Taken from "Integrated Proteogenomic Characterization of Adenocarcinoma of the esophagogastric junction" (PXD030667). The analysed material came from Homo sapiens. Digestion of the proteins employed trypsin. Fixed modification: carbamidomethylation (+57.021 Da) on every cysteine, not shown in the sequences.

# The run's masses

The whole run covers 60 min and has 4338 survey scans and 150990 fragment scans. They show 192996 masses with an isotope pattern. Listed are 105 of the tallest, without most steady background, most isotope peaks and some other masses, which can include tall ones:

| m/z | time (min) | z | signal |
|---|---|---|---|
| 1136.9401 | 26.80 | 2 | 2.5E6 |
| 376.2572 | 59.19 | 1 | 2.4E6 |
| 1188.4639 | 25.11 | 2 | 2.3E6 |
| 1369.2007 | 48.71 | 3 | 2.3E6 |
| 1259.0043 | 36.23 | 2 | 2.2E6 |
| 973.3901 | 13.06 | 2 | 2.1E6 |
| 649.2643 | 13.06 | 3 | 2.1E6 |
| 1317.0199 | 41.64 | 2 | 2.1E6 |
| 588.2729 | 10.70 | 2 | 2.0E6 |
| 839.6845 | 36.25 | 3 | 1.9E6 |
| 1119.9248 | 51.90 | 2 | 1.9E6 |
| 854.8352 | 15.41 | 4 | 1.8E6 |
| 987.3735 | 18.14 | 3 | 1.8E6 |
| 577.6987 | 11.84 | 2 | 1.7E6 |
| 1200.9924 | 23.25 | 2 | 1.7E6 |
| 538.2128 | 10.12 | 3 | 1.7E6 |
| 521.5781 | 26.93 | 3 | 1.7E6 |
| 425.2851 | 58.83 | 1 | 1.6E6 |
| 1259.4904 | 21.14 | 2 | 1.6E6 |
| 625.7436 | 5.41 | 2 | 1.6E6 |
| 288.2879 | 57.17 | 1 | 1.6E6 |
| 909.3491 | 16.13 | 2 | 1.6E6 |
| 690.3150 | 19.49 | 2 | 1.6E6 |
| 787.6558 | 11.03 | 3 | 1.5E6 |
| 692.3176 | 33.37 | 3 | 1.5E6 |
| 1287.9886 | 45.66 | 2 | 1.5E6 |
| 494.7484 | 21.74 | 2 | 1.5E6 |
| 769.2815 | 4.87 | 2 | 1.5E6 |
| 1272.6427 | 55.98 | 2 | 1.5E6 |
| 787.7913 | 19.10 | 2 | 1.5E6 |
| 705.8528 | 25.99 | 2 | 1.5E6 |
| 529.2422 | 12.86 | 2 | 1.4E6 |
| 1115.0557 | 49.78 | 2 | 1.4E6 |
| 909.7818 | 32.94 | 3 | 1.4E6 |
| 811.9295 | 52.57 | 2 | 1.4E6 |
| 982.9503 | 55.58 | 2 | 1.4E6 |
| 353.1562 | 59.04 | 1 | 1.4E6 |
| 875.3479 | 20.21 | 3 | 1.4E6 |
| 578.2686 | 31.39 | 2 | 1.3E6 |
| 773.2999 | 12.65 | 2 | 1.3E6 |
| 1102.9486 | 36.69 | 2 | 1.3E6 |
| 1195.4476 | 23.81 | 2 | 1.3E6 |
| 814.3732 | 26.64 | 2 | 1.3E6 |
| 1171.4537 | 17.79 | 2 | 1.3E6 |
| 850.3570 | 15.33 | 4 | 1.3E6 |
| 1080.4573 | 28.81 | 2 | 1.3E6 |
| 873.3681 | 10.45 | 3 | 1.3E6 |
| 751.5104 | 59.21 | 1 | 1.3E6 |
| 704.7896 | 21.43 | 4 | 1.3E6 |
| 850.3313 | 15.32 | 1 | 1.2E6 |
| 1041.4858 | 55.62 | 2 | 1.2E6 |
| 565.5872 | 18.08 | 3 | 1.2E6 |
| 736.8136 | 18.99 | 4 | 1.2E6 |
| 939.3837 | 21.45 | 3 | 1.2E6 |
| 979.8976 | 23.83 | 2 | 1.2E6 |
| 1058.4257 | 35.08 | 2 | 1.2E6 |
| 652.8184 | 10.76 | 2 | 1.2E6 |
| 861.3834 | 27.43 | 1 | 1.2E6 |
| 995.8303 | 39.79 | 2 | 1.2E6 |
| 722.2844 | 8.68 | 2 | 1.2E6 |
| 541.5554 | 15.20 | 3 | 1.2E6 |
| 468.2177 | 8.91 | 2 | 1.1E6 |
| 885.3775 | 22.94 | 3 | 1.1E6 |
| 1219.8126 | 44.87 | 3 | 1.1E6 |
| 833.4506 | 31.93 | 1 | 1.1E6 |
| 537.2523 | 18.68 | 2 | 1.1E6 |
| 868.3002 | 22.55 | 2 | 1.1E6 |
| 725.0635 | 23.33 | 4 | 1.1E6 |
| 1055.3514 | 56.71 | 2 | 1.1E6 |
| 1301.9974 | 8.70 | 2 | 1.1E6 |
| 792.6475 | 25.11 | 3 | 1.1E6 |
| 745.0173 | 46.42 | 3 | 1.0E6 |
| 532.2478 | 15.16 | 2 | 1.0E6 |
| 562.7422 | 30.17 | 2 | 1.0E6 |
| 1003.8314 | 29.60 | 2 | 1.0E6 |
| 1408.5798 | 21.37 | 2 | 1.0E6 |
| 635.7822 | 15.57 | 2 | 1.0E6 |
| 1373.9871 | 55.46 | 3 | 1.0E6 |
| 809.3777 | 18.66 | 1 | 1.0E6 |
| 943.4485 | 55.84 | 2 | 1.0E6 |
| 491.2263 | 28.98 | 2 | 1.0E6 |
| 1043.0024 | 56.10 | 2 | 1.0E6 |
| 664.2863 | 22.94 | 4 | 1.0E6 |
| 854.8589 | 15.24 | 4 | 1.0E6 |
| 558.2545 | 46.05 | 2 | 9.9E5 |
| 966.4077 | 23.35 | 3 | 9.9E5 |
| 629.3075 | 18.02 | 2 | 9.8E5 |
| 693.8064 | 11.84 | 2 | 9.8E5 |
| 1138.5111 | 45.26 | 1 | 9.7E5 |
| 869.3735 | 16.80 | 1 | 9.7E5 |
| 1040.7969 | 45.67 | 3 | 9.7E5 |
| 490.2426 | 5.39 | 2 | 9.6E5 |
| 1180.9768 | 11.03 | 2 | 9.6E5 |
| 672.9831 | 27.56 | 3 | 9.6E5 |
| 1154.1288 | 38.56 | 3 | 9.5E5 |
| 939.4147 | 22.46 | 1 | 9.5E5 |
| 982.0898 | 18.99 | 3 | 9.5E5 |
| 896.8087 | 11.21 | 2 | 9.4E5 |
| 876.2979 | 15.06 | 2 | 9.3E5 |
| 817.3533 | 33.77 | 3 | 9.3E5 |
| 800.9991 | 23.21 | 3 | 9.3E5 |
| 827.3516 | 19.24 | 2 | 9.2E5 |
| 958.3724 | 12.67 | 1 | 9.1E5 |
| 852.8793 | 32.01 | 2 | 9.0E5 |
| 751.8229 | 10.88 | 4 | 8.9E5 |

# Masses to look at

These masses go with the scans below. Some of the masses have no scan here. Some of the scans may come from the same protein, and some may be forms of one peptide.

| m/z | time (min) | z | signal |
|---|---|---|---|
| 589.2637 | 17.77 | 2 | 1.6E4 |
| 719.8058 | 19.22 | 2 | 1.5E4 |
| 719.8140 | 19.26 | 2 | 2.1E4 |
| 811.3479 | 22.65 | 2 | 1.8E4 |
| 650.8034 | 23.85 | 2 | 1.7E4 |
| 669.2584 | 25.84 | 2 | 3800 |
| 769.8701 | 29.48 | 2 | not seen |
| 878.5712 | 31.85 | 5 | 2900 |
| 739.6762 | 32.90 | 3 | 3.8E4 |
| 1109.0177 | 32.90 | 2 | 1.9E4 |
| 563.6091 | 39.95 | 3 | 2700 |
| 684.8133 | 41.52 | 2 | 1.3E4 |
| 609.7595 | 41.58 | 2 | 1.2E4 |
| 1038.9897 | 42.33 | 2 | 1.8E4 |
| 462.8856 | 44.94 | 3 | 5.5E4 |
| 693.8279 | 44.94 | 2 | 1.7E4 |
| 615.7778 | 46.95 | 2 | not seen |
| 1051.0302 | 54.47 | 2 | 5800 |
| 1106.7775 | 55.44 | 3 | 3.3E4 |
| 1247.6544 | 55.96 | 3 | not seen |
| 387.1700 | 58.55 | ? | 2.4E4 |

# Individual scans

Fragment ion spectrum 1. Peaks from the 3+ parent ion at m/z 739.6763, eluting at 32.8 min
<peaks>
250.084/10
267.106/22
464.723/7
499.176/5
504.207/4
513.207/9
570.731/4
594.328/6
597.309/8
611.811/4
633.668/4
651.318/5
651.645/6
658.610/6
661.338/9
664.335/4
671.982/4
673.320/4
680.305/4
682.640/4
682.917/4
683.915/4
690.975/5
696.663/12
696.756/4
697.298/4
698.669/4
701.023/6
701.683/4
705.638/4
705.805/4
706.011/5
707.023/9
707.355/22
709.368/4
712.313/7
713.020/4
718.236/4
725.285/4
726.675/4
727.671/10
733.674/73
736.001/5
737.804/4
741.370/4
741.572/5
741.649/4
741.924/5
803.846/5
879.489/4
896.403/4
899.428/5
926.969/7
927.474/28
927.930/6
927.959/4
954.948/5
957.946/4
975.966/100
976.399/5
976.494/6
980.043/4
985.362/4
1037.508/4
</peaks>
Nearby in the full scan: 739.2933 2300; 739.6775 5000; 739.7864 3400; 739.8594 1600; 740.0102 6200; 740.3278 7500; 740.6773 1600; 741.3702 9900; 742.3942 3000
Marked peaks: 267.11 is b2; 504.21 is b9-H2O²⁺; 513.21 is b9²⁺; 594.33 is y5; 680.31 is y12²⁺; 696.66 is y19³⁺; 707.02 is precursor-H3PO4³⁺; 707.36 is precursor-H3PO4³⁺ M+1; 733.67 is precursor-H2O³⁺; 803.85 is b15-NH3²⁺; 879.49 is y8; 896.40 is b17-NH3²⁺; 926.97 is y18-H3PO4²⁺; 975.97 is y18²⁺; 976.49 is y9-H2O
Assignment: EHPGRPPSS[+79.9663]PTDATIGQYVK
How sure: medium
Lower-ranked matches: EHPGRPPS[+79.9663]SPTDATIGQYVK [very low]

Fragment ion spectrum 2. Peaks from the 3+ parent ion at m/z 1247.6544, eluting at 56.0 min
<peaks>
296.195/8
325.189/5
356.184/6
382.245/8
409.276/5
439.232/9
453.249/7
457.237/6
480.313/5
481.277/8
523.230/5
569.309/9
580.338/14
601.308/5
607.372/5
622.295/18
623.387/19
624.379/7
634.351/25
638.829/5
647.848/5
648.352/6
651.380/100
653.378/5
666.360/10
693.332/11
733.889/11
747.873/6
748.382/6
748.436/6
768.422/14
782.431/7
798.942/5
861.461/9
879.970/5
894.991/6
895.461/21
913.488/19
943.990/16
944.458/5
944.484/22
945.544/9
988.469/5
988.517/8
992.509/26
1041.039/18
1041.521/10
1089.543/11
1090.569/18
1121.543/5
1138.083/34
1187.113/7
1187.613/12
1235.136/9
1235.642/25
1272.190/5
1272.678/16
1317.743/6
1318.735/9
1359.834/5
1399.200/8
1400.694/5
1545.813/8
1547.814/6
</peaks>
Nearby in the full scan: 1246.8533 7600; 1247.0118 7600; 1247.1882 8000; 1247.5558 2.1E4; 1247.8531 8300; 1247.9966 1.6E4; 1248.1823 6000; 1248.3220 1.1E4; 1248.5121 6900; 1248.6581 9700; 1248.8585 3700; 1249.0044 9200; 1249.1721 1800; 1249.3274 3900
Marked peaks: 296.20 is int PVV; 325.19 is int NLP; 481.28 is b5; 523.23 is int PCAPP; 580.34 is b6; 623.39 is a7; 634.35 is b7-NH3; 648.35 is y6; 651.38 is b7; 748.44 is b8; 894.99 is y18-H3PO4²⁺; 895.46 is y17²⁺; 913.49 is y9; 943.99 is y18²⁺; 944.48 is y18²⁺ M+1; 992.51 is y19²⁺; 1041.04 is y20²⁺; 1138.08 is y22²⁺; 1235.14 is y24²⁺; 1235.64 is y24²⁺ M+1; 1272.68 is b13; 1317.74 is y13; 1318.74 is y13 M+1; 1399.20 is y27²⁺; 1545.81 is y30²⁺
Assignment: GNLPVVAPPVPCAPPPPPPPPPPT[+79.9663]PPPLPPASVLSDK
How sure: fairly high
Lower-ranked matches: nothing close

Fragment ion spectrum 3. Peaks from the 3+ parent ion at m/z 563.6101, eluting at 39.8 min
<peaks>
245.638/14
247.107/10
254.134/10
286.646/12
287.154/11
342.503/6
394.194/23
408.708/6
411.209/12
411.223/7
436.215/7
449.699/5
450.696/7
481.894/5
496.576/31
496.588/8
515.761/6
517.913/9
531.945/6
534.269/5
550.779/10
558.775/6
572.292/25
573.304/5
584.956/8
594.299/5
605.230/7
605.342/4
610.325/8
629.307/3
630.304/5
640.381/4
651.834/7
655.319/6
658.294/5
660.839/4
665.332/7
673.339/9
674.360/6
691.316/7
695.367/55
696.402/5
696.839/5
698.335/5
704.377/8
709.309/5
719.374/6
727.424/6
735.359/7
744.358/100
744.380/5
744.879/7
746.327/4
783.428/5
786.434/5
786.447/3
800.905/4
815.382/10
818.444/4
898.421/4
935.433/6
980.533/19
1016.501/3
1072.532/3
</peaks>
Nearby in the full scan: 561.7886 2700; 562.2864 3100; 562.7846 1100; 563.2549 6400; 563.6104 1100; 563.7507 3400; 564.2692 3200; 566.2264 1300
Marked peaks: none
Assignment: no reliable match

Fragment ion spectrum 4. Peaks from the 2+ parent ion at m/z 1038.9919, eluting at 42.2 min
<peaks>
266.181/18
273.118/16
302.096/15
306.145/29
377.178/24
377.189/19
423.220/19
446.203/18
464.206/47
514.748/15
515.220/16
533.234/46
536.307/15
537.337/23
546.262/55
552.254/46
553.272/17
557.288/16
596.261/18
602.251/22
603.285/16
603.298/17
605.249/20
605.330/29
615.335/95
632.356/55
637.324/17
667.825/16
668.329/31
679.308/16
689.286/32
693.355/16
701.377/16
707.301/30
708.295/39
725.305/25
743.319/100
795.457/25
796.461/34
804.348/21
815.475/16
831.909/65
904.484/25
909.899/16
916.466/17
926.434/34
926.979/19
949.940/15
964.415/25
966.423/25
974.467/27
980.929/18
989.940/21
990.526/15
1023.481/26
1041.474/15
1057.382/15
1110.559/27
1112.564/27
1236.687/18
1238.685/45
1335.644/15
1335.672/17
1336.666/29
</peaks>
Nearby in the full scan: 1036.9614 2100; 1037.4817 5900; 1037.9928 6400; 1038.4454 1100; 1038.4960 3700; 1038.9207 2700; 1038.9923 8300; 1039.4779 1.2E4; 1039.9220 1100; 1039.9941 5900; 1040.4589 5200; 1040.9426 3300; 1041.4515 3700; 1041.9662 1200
Marked peaks: 306.15 is b3-H2O; 377.18 is b4-H2O; 423.22 is int PPVE; 464.21 is b5-H2O; 615.34 is y6-NH3; 632.36 is y6; 667.83 is y12²⁺; 701.38 is y7-H3PO4; 725.31 is b8-H2O; 743.32 is b8; 974.47 is y19²⁺; 1023.48 is y9-H2O; 1041.47 is y9; 1236.69 is y12-H3PO4
Assignment: EPPASSSSPPVEIS[+79.9663]PSTSLK
How sure: fairly high
Lower-ranked matches: nothing close

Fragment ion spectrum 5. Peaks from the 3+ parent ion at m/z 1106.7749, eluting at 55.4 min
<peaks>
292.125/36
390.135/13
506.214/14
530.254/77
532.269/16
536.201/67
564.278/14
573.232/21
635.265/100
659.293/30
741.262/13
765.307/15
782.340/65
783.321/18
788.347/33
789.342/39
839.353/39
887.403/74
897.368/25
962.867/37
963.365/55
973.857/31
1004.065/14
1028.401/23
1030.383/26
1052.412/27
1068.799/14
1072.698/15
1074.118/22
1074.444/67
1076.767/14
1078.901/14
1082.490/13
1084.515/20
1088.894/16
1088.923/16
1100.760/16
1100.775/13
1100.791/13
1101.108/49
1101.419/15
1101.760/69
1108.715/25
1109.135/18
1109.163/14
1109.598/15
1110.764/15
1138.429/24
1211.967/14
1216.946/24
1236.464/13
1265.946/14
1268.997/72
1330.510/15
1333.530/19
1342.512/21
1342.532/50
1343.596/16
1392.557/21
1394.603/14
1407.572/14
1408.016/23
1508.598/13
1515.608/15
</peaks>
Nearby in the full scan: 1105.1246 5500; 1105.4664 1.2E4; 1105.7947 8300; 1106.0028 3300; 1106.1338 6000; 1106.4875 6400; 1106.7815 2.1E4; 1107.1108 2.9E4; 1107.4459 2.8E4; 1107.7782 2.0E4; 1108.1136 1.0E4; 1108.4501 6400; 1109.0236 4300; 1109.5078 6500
Marked peaks: none
Assignment: not identified

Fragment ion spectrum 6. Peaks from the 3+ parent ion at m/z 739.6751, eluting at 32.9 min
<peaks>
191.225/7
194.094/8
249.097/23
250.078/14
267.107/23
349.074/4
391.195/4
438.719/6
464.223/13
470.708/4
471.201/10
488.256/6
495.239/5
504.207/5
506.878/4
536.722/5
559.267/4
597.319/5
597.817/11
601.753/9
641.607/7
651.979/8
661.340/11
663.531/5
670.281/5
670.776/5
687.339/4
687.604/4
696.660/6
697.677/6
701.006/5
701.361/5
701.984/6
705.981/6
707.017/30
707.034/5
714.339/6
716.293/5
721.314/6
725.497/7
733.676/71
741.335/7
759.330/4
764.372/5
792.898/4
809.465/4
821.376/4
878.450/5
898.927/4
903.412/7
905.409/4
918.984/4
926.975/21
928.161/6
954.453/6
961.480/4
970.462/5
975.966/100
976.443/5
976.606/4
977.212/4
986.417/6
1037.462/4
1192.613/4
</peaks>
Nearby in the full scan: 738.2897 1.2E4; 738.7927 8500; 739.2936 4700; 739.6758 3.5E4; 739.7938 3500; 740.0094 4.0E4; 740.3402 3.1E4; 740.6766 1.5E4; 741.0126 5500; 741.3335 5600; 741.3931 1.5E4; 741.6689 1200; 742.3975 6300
Marked peaks: 249.10 is b2-H2O; 267.11 is b2; 391.20 is int QYV; 464.22 is b9-H3PO4²⁺; 504.21 is b9-H2O²⁺; 559.27 is b5-H2O; 696.66 is y19³⁺; 707.02 is precursor-H3PO4³⁺; 733.68 is precursor-H2O³⁺; 878.45 is y17-H3PO4²⁺; 898.93 is y16²⁺; 926.98 is y18-H3PO4²⁺; 975.97 is y18²⁺; 986.42 is b18²⁺; 1192.61 is y11
Assignment: EHPGRPPSS[+79.9663]PTDATIGQYVK
How sure: medium
Lower-ranked matches: EHPGRPPS[+79.9663]SPTDATIGQYVK [very low]

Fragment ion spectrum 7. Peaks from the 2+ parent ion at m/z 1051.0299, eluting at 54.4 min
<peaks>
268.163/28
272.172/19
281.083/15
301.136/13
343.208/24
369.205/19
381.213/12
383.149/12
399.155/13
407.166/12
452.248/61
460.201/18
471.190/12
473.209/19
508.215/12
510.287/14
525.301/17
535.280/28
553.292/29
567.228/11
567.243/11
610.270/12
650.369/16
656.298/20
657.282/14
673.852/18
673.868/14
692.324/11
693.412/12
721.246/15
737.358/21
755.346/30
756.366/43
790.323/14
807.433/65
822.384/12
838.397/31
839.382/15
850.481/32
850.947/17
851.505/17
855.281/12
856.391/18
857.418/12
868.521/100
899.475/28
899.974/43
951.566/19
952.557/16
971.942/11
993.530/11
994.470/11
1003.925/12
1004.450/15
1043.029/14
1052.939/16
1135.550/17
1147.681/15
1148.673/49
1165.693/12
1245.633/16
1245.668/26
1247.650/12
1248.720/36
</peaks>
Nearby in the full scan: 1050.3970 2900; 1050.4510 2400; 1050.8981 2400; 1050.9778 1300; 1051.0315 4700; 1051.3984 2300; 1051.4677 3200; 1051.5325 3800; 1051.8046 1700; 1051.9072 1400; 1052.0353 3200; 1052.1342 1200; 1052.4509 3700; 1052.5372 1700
Marked peaks: 268.16 is int PAV; 272.17 is y2; 343.21 is y3; 383.15 is b4-H2O; 452.25 is int PSPAV; 553.29 is int PSPAVT; 567.24 is b6-H2O; 656.30 is b7; 673.85 is y12²⁺; 737.36 is b8-H2O; 755.35 is b8; 807.43 is y15²⁺; 838.40 is b9-H2O; 850.48 is y17-H3PO4²⁺; 850.95 is y16²⁺; 851.51 is y8-NH3; 856.39 is b9; 868.52 is y8; 899.48 is y17²⁺; 899.97 is y17²⁺ M+1; 951.57 is y9-H3PO4; 1135.55 is b12-H3PO4; 1147.68 is y11-H3PO4; 1245.67 is y11; 1248.72 is y12-H3PO4
Assignment: SSEPSPAVTPVT[+79.9663]PTTLIAPR
How sure: fairly high
Lower-ranked matches: nothing close

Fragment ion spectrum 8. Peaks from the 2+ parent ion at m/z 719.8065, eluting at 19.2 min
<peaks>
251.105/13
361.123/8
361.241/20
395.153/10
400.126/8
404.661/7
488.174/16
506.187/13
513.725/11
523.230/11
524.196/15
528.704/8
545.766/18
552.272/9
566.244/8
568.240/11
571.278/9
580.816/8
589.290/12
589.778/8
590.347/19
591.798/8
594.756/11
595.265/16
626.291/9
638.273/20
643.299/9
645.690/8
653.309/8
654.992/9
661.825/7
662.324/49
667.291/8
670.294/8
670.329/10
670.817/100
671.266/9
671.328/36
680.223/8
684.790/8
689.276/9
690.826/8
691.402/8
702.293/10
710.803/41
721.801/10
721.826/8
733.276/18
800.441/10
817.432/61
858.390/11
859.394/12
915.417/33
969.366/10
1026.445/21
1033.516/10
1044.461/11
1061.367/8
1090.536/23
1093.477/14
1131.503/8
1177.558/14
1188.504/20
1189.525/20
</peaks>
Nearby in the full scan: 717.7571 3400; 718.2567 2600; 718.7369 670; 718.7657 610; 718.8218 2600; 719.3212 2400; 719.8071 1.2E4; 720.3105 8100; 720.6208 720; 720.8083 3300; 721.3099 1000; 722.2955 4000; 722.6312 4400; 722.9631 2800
Marked peaks: 251.11 is b2; 361.24 is y3; 395.15 is b4; 506.19 is b5-H2O; 513.73 is y9-H2O²⁺; 524.20 is b5; 545.77 is y11-H3PO4²⁺; 566.24 is y10²⁺; 589.29 is y12-H3PO4²⁺; 590.35 is y5; 594.76 is y11²⁺; 638.27 is y12²⁺; 670.82 is precursor-H3PO4²⁺; 691.40 is y6; 710.80 is precursor-H2O²⁺; 817.43 is y8-H3PO4; 858.39 is y7; 859.39 is y7 M+1; 915.42 is y8; 1026.45 is y9-H2O; 1033.52 is y10-H3PO4; 1044.46 is y9; 1090.54 is y11-H3PO4; 1093.48 is b11-H3PO4; 1177.56 is y12-H3PO4; 1188.50 is y11
Assignment: YSGSEGS[+79.9663]TQTLTK
How sure: fairly high
Lower-ranked matches: YSGSEGST[+79.9663]QTLTK [very low]

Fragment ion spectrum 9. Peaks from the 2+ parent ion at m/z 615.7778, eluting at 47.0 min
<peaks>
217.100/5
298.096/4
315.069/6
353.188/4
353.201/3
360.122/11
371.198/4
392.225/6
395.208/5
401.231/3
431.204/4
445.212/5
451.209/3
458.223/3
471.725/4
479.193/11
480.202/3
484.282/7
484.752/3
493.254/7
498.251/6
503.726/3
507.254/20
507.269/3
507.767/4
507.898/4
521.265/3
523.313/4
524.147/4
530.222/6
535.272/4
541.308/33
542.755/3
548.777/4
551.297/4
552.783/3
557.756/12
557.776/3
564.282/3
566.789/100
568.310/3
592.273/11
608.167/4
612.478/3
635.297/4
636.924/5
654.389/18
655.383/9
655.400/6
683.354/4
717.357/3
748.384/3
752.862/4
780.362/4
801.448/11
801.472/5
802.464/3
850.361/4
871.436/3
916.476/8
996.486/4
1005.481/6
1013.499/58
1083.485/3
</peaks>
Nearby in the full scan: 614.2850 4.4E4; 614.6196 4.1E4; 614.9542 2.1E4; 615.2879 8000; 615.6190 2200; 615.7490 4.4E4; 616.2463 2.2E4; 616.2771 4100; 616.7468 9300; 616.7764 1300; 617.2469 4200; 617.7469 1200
Marked peaks: 217.10 is b2-H3PO4; 315.07 is b2; 353.19 is y3-H2O; 371.20 is y3; 392.23 is y7-H2O²⁺; 401.23 is y7²⁺; 479.19 is b4-H3PO4; 484.28 is y4; 493.25 is y9-H3PO4²⁺; 541.31 is y5; 566.79 is precursor-H3PO4²⁺; 592.27 is b5-H3PO4; 654.39 is y6; 801.47 is y7; 916.48 is y8; 1083.49 is y9
Assignment: FS[+79.9663]DFLGLHSK
How sure: high
Lower-ranked matches: nothing close

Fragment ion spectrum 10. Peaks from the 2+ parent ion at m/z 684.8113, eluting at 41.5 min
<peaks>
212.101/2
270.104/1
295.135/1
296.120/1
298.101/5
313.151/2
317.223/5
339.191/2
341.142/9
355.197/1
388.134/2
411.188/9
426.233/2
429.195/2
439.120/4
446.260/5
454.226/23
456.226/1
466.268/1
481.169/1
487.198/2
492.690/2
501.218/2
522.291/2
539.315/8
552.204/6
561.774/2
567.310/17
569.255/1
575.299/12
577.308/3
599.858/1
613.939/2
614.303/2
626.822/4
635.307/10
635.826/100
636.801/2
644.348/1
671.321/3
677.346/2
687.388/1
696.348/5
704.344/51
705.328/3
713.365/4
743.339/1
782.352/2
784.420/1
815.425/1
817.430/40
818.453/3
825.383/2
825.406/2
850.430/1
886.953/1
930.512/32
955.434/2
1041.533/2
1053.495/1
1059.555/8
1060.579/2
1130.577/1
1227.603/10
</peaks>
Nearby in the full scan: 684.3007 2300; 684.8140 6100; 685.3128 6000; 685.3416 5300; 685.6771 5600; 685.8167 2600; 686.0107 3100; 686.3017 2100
Marked peaks: 212.10 is b3-H3PO4; 317.22 is y3; 341.14 is b4-H3PO4; 388.13 is int EEE; 429.20 is int EEVA; 439.12 is b4; 446.26 is y4; 454.23 is b5-H3PO4; 481.17 is int S[+79.9663]AEL; 501.22 is int IEEE; 552.20 is b5; 567.31 is b6-H3PO4; 575.30 is y5; 635.83 is precursor-H3PO4²⁺; 696.35 is b7-H3PO4; 704.34 is y6; 817.43 is y7; 825.41 is b8-H3PO4; 930.51 is y8; 1041.53 is y9-H2O; 1053.50 is b10-H3PO4; 1059.56 is y9; 1130.58 is y10
Assignment: AS[+79.9663]AELIEEEVAK
How sure: high
Lower-ranked matches: nothing close

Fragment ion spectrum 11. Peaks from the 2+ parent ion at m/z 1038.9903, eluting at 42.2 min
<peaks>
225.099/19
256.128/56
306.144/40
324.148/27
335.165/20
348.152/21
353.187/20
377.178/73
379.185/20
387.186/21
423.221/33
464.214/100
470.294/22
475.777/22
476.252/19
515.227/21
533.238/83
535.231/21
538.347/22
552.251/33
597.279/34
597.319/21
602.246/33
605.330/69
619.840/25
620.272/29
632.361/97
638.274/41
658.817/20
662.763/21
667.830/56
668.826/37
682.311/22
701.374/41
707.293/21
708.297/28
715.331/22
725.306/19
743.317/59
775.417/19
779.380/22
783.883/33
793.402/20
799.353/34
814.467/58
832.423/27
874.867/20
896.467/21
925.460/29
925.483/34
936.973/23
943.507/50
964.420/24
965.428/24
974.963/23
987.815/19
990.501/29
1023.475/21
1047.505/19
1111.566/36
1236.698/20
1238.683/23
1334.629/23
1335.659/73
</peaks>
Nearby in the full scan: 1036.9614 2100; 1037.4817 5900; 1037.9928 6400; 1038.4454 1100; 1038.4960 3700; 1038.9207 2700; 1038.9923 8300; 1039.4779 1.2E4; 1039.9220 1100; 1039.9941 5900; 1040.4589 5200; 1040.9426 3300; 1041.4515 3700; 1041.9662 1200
The same precursor as scan 4 and at about the same time. The peaks in common include that scan's b8, y6 and y12²⁺.
Marked peaks: 256.13 is int PAS; 306.14 is b3-H2O; 377.18 is b4-H2O; 423.22 is int PPVE; 464.21 is b5-H2O; 632.36 is y6; 638.27 is b7-H2O; 658.82 is y12-H2O²⁺; 667.83 is y12²⁺; 701.37 is y7-H3PO4; 725.31 is b8-H2O; 743.32 is b8; 799.35 is y7; 814.47 is y8-H3PO4; 925.48 is y19-H3PO4²⁺; 943.51 is y9-H3PO4; 1023.48 is y9-H2O; 1236.70 is y12-H3PO4
Assignment: EPPASSSSPPVEIS[+79.9663]PSTSLK
How sure: fairly high
Lower-ranked matches: nothing close

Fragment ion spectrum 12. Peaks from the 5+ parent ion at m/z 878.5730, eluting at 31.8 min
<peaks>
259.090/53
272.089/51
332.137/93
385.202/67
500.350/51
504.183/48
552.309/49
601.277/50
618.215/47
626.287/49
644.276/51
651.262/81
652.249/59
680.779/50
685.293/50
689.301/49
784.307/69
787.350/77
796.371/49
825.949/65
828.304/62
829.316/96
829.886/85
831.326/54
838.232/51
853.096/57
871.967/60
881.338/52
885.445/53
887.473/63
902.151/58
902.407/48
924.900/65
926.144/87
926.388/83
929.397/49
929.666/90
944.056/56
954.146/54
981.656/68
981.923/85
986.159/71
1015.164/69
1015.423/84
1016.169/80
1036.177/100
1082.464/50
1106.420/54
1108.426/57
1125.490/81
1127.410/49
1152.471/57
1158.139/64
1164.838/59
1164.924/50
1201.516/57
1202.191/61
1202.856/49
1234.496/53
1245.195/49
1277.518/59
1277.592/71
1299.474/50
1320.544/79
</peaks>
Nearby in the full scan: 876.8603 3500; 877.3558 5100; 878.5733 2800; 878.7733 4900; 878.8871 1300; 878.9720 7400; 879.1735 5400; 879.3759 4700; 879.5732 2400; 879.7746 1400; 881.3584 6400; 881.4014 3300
Marked peaks: none
Assignment: unknown

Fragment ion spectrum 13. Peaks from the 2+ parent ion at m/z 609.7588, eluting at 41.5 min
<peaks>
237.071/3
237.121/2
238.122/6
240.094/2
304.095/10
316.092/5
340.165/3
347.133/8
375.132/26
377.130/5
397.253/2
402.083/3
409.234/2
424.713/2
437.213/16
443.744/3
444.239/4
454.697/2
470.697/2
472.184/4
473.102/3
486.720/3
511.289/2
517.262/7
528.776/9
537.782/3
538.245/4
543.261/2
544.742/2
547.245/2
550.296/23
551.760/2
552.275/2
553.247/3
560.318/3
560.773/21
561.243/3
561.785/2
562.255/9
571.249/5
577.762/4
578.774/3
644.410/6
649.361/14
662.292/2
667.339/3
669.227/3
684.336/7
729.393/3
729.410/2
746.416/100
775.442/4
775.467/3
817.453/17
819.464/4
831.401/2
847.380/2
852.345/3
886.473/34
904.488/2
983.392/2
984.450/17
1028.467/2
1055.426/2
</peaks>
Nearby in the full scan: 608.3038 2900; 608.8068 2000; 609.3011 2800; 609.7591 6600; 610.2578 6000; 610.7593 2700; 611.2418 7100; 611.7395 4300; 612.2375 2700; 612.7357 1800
Marked peaks: 304.10 is b3-H3PO4; 375.13 is b4-H3PO4; 409.23 is y7²⁺; 437.21 is y3; 443.74 is y8-H3PO4²⁺; 472.18 is b5-H3PO4; 473.10 is b4; 517.26 is y9-H3PO4²⁺; 550.30 is y4; 560.77 is precursor-H3PO4²⁺; 571.25 is b6-H3PO4; 577.76 is precursor-CH4SO²⁺; 649.36 is y5; 669.23 is b6; 684.34 is b7-H3PO4; 729.39 is y6-NH3; 746.42 is y6; 817.45 is y7; 831.40 is b8-H3PO4; 886.47 is y8-H3PO4; 984.45 is y8
Assignment: SM[+15.9949]S[+79.9663]APVIFDR
How sure: high
Lower-ranked matches: nothing close

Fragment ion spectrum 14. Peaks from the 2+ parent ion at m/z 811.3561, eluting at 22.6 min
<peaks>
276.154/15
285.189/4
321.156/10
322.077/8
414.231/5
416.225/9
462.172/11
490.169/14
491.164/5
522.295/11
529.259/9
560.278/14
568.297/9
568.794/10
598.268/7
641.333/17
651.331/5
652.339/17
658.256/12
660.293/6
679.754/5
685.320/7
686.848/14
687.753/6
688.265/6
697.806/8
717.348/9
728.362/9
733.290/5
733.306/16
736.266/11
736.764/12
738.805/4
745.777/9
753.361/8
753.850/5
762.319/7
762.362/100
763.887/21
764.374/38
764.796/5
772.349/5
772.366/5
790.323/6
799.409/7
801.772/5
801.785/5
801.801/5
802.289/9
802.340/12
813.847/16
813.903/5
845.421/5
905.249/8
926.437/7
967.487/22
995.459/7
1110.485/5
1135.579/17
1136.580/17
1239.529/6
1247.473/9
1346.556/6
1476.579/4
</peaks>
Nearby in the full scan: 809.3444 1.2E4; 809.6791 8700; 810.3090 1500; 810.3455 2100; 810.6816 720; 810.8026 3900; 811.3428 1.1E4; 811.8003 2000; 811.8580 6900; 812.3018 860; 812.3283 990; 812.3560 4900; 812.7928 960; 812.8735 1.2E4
Marked peaks: 276.15 is y2; 285.19 is b3; 414.23 is b4; 522.30 is y4; 529.26 is b5; 598.27 is b6-H3PO4; 651.33 is y5; 685.32 is b7-H3PO4; 733.31 is y12²⁺; 762.36 is precursor-H3PO4²⁺; 772.35 is b8-H3PO4; 802.34 is precursor-H2O²⁺; 926.44 is y8; 995.46 is y9-H3PO4; 1110.49 is y10-H3PO4; 1239.53 is y11-H3PO4; 1247.47 is b11; 1346.56 is b12
Assignment: VGKEDS[+79.9663]SSTEFVEK
How sure: medium
Lower-ranked matches: VGKEDSS[+79.9663]STEFVEK [very low]; VGKEDSSS[+79.9663]TEFVEK [very low]

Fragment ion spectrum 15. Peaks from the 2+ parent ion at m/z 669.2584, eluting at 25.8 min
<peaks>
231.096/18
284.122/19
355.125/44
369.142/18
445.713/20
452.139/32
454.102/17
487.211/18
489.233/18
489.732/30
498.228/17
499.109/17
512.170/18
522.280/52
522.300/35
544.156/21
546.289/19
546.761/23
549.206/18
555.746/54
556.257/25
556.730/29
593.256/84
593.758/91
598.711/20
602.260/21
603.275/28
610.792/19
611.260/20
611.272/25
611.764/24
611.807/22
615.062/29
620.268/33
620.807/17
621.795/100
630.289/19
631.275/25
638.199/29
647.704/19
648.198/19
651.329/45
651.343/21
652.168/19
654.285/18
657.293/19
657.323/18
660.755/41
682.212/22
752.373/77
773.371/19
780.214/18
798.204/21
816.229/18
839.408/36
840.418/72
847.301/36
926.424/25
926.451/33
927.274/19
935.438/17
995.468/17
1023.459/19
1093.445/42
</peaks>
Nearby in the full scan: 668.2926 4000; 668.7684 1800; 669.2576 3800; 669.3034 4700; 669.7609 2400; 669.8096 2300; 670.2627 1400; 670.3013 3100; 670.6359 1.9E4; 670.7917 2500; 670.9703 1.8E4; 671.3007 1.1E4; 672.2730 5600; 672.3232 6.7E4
Marked peaks: 498.23 is y9-H3PO4²⁺; 499.11 is b4; 522.30 is y4; 555.75 is y10-H3PO4²⁺; 620.27 is precursor-H3PO4²⁺; 651.33 is y5; 660.76 is precursor-NH3²⁺; 752.37 is y6; 798.20 is b7-H2O; 816.23 is b7; 839.41 is y7; 926.45 is y8; 995.47 is y9-H3PO4; 1093.45 is y9
Assignment: EDS[+79.9663]SSTEFVEK
How sure: fairly high
Lower-ranked matches: nothing close

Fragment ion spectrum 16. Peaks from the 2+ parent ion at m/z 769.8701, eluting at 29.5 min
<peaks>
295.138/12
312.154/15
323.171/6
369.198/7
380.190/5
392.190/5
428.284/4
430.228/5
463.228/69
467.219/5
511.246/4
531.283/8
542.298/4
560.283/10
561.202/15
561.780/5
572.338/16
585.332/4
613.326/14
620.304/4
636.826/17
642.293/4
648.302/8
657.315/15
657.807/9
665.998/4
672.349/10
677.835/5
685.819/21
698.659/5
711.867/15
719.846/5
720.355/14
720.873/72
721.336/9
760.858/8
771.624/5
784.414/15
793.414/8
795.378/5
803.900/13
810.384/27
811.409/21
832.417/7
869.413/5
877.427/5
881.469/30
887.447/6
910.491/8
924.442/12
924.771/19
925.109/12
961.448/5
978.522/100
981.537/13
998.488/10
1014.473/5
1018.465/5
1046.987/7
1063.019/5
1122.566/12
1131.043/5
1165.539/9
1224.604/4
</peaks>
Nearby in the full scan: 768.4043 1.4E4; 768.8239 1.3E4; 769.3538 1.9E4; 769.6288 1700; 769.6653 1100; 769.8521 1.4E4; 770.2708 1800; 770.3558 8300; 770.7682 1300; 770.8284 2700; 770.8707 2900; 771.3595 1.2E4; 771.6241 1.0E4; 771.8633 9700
Marked peaks: none
Assignment: none found

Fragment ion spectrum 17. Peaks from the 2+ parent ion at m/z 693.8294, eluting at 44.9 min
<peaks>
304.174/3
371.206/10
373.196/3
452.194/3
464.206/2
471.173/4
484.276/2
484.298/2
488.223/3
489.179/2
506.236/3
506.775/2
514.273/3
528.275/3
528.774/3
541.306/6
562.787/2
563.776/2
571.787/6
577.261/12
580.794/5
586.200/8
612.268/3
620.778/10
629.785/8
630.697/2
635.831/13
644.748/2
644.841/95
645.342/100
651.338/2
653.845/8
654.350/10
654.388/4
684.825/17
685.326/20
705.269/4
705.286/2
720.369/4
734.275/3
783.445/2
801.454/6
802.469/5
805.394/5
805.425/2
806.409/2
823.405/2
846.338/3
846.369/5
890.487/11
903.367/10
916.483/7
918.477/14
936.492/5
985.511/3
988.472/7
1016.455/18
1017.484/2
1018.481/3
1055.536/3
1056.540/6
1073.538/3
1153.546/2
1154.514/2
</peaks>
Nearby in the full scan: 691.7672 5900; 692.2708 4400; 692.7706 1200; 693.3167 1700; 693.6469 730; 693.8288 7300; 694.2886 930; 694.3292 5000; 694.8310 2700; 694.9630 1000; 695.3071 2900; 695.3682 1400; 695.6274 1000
Relative to scan 9, this peptide measures about 156.10 Da heavier. The peaks in common include scan 9's y3, y5, y6, y7 and y8. Shifted by that mass: that scan's b2 to 471.17 (b3 here).
Marked peaks: 304.17 is b2; 371.21 is y3; 373.20 is b3-H3PO4; 452.19 is b7²⁺; 471.17 is b3; 488.22 is b4-H3PO4; 528.28 is b9-H3PO4²⁺; 528.77 is b9-H3PO4²⁺ M+1; 541.31 is y5; 571.79 is b10-H3PO4²⁺; 577.26 is b9²⁺; 586.20 is b4; 612.27 is b10-NH3²⁺; 620.78 is b10²⁺; 644.84 is precursor-H3PO4²⁺; 645.34 is precursor-H3PO4²⁺ M+1; 654.39 is y6; 684.83 is precursor-H2O²⁺; 685.33 is precursor-NH3²⁺; 783.45 is y7-H2O; 801.45 is y7; 805.39 is b7-H3PO4; 903.37 is b7; 916.48 is y8; 918.48 is b8-H3PO4; 985.51 is y9-H3PO4; 1016.46 is b8; 1055.54 is b9-H3PO4
Assignment: RFS[+79.9663]DFLGLHSK
How sure: high
Lower-ranked matches: nothing close

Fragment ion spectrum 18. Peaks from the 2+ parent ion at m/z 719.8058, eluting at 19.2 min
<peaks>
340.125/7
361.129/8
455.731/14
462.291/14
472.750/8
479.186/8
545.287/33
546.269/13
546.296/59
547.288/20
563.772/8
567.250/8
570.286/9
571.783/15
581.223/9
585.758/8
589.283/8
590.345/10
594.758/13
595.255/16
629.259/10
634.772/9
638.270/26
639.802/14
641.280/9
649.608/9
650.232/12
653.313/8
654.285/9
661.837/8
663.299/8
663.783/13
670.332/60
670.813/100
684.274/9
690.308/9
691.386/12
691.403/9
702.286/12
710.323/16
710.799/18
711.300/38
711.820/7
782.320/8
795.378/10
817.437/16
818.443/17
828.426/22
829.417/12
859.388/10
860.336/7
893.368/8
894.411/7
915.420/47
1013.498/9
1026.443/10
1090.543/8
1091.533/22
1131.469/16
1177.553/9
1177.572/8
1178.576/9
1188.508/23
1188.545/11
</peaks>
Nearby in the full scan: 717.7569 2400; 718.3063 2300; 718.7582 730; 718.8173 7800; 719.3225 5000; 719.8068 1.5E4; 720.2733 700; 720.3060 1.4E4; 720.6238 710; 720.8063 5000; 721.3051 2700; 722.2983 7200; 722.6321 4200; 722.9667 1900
Same precursor as scan 8 and at about the same time. The peaks in common include that scan's y5, y6, y8, y11, y11²⁺ and y12²⁺.
Marked peaks: 462.29 is y4; 581.22 is b6; 585.76 is y11-H2O²⁺; 589.28 is y12-H3PO4²⁺; 590.35 is y5; 594.76 is y11²⁺; 595.26 is y11²⁺ M+1; 629.26 is y12-H2O²⁺; 638.27 is y12²⁺; 650.23 is b7-H3PO4; 670.81 is precursor-H3PO4²⁺; 691.40 is y6; 710.80 is precursor-H2O²⁺; 711.30 is precursor-NH3²⁺; 817.44 is y8-H3PO4; 818.44 is y8-H3PO4 M+1; 915.42 is y8; 1026.44 is y9-H2O; 1090.54 is y11-H3PO4; 1177.57 is y12-H3PO4; 1178.58 is y12-H3PO4 M+1; 1188.51 is y11
Assignment: YSGSEGS[+79.9663]TQTLTK
How sure: fairly high
Lower-ranked matches: YSGSEGST[+79.9663]QTLTK [very low]

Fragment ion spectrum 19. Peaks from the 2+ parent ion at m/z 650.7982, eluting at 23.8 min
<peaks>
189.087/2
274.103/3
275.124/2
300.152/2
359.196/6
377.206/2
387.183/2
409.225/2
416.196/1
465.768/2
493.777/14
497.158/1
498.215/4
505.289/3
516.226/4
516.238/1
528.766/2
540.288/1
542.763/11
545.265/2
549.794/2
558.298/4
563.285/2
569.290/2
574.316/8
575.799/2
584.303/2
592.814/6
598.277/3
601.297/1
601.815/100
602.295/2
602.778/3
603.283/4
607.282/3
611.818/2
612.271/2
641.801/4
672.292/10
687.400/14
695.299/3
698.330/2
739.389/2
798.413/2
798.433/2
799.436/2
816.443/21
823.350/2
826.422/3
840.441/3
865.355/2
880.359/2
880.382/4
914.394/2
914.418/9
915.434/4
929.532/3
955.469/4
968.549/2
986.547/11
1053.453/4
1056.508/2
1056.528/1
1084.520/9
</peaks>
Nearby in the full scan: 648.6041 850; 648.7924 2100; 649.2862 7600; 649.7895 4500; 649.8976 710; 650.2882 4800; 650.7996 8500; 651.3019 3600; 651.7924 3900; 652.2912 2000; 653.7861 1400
Marked peaks: 189.09 is a2; 274.10 is b3; 300.15 is int EGL; 359.20 is y3-H2O; 377.21 is y3; 387.18 is b4; 493.78 is y9-H3PO4²⁺; 498.22 is b5-H2O; 505.29 is y4; 516.23 is b5; 528.77 is b10-H3PO4²⁺; 542.76 is y9²⁺; 558.30 is y10-H3PO4²⁺; 574.32 is y5-H3PO4; 598.28 is y10-H2O²⁺; 601.82 is precursor-H3PO4²⁺; 607.28 is y10²⁺; 641.80 is precursor-H2O²⁺; 672.29 is y5; 687.40 is y6-H3PO4; 698.33 is b7-H3PO4; 816.44 is y7-H3PO4; 826.42 is b8-H3PO4; 914.42 is y7; 929.53 is y8-H3PO4; 955.47 is b9-H3PO4; 986.55 is y9-H3PO4; 1053.45 is b9; 1056.53 is b10-H3PO4; 1084.52 is y9
Assignment: SEGLEIS[+79.9663]KETK
How sure: high
Lower-ranked matches: nothing close

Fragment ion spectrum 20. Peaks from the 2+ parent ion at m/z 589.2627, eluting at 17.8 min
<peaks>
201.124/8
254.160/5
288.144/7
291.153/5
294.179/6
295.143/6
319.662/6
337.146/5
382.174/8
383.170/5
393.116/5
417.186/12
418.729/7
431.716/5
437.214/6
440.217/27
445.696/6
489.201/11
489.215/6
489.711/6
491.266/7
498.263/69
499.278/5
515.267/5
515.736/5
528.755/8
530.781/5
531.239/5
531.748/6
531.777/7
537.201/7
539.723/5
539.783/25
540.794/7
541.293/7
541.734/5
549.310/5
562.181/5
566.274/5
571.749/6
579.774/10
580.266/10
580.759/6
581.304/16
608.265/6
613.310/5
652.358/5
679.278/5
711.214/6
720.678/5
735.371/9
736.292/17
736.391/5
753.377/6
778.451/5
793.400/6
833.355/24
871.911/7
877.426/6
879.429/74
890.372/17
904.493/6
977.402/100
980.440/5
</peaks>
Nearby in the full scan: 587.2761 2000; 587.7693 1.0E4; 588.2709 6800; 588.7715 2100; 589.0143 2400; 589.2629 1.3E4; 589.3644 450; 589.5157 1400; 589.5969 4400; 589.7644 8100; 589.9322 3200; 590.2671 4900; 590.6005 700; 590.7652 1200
Marked peaks: 201.12 is b2; 254.16 is y2-H2O; 291.15 is y5-H3PO4²⁺; 319.66 is y6-H3PO4²⁺; 393.12 is int GPGT[+79.9663]; 417.19 is y7²⁺; 440.22 is y9-H3PO4²⁺; 445.70 is y8²⁺; 489.22 is y9²⁺; 498.26 is y4; 580.27 is precursor-H2O²⁺; 580.76 is precursor-NH3²⁺; 581.30 is y5-H3PO4; 679.28 is y5; 735.37 is y7-H3PO4; 736.29 is y6; 833.36 is y7; 879.43 is y9-H3PO4; 890.37 is y8; 977.40 is y9
Assignment: TVSGPGT[+79.9663]PEPR
How sure: high
Lower-ranked matches: nothing close

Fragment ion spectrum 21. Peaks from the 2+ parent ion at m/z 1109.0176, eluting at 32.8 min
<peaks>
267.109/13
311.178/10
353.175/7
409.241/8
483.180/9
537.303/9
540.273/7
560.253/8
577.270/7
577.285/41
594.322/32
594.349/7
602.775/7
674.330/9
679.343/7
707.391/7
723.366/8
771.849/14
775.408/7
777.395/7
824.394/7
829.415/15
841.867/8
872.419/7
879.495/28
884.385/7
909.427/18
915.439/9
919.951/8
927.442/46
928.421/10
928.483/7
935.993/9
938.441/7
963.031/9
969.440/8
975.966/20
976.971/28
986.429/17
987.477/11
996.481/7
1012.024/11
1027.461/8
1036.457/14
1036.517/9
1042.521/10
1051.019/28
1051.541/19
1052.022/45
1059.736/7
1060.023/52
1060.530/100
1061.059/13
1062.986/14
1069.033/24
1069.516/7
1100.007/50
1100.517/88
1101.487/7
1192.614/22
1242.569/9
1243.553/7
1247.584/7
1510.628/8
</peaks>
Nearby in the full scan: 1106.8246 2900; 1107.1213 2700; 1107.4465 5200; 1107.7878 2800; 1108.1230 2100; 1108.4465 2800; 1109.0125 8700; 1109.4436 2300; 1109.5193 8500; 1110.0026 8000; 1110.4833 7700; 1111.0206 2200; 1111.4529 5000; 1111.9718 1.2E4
Marked peaks: 267.11 is b2; 409.24 is y3; 537.30 is y4; 560.25 is b5-NH3; 577.29 is b5; 594.32 is y5; 674.33 is b6; 723.37 is y14-H3PO4²⁺; 879.50 is y8; 927.44 is y17²⁺; 975.97 is y18²⁺; 986.43 is b18²⁺; 1027.46 is b19-NH3²⁺; 1060.02 is precursor-H3PO4²⁺; 1060.53 is precursor-H3PO4²⁺ M+1; 1100.01 is precursor-H2O²⁺; 1100.52 is precursor-NH3²⁺; 1192.61 is y11; 1510.63 is b14
Assignment: EHPGRPPSS[+79.9663]PTDATIGQYVK
How sure: low
Lower-ranked matches: EHPGRPPS[+79.9663]SPTDATIGQYVK [very low]

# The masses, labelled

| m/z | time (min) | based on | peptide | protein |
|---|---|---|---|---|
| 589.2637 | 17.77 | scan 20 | TVSGPGT[+79.9663]PEPR | UNC45A |
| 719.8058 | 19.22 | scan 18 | YSGSEGS[+79.9663]TQTLTK (site uncertain) | S100P |
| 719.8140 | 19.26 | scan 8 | YSGSEGS[+79.9663]TQTLTK (site uncertain) | S100P |
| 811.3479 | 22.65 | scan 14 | VGKEDS[+79.9663]SSTEFVEK (site uncertain) | SNX2 |
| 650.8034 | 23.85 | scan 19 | SEGLEIS[+79.9663]KETK | MGAT4A |
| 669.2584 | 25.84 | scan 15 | EDS[+79.9663]SSTEFVEK | SNX2 |
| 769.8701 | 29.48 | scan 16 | not assigned | - |
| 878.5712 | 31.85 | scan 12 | not assigned | - |
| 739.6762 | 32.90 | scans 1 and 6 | EHPGRPPSS[+79.9663]PTDATIGQYVK (site uncertain) | KANK4 |
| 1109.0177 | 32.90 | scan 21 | EHPGRPPSS[+79.9663]PTDATIGQYVK (site uncertain) | KANK4 |
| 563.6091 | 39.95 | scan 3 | not assigned | - |
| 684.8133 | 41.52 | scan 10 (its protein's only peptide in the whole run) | AS[+79.9663]AELIEEEVAK | HARS1 (rests on one peptide) |
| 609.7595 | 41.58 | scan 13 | SM[+15.9949]S[+79.9663]APVIFDR | SNX2 |
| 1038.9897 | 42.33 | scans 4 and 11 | EPPASSSSPPVEIS[+79.9663]PSTSLK | KANK4 |
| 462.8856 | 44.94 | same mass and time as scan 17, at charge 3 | RFS[+79.9663]DFLGLHSK | SNX2 |
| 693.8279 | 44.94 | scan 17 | RFS[+79.9663]DFLGLHSK | SNX2 |
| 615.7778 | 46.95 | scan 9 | FS[+79.9663]DFLGLHSK | SNX2 |
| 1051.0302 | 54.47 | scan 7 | SSEPSPAVTPVT[+79.9663]PTTLIAPR | SNX2 |
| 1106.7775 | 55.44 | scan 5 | not assigned | - |
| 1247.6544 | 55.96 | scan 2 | GNLPVVAPPVPCAPPPPPPPPPPT[+79.9663]PPPLPPASVLSDK | WIPF3 |
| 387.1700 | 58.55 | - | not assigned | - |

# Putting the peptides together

- Scans 1, 4, 6, 11 and 21: 2 peptides of KN motif and ankyrin repeat domain-containing protein 4 (KANK4, Q5T7N3). These scans cover residues 546-565 and 623-642 of its 995 residues.
- Scans 7, 9, 13, 14, 15 and 17: 6 peptides of Sorting nexin-2 (SNX2, O60749). These scans cover residues 93-112, 117-126, 183-193 and 221-234 of its 519 residues.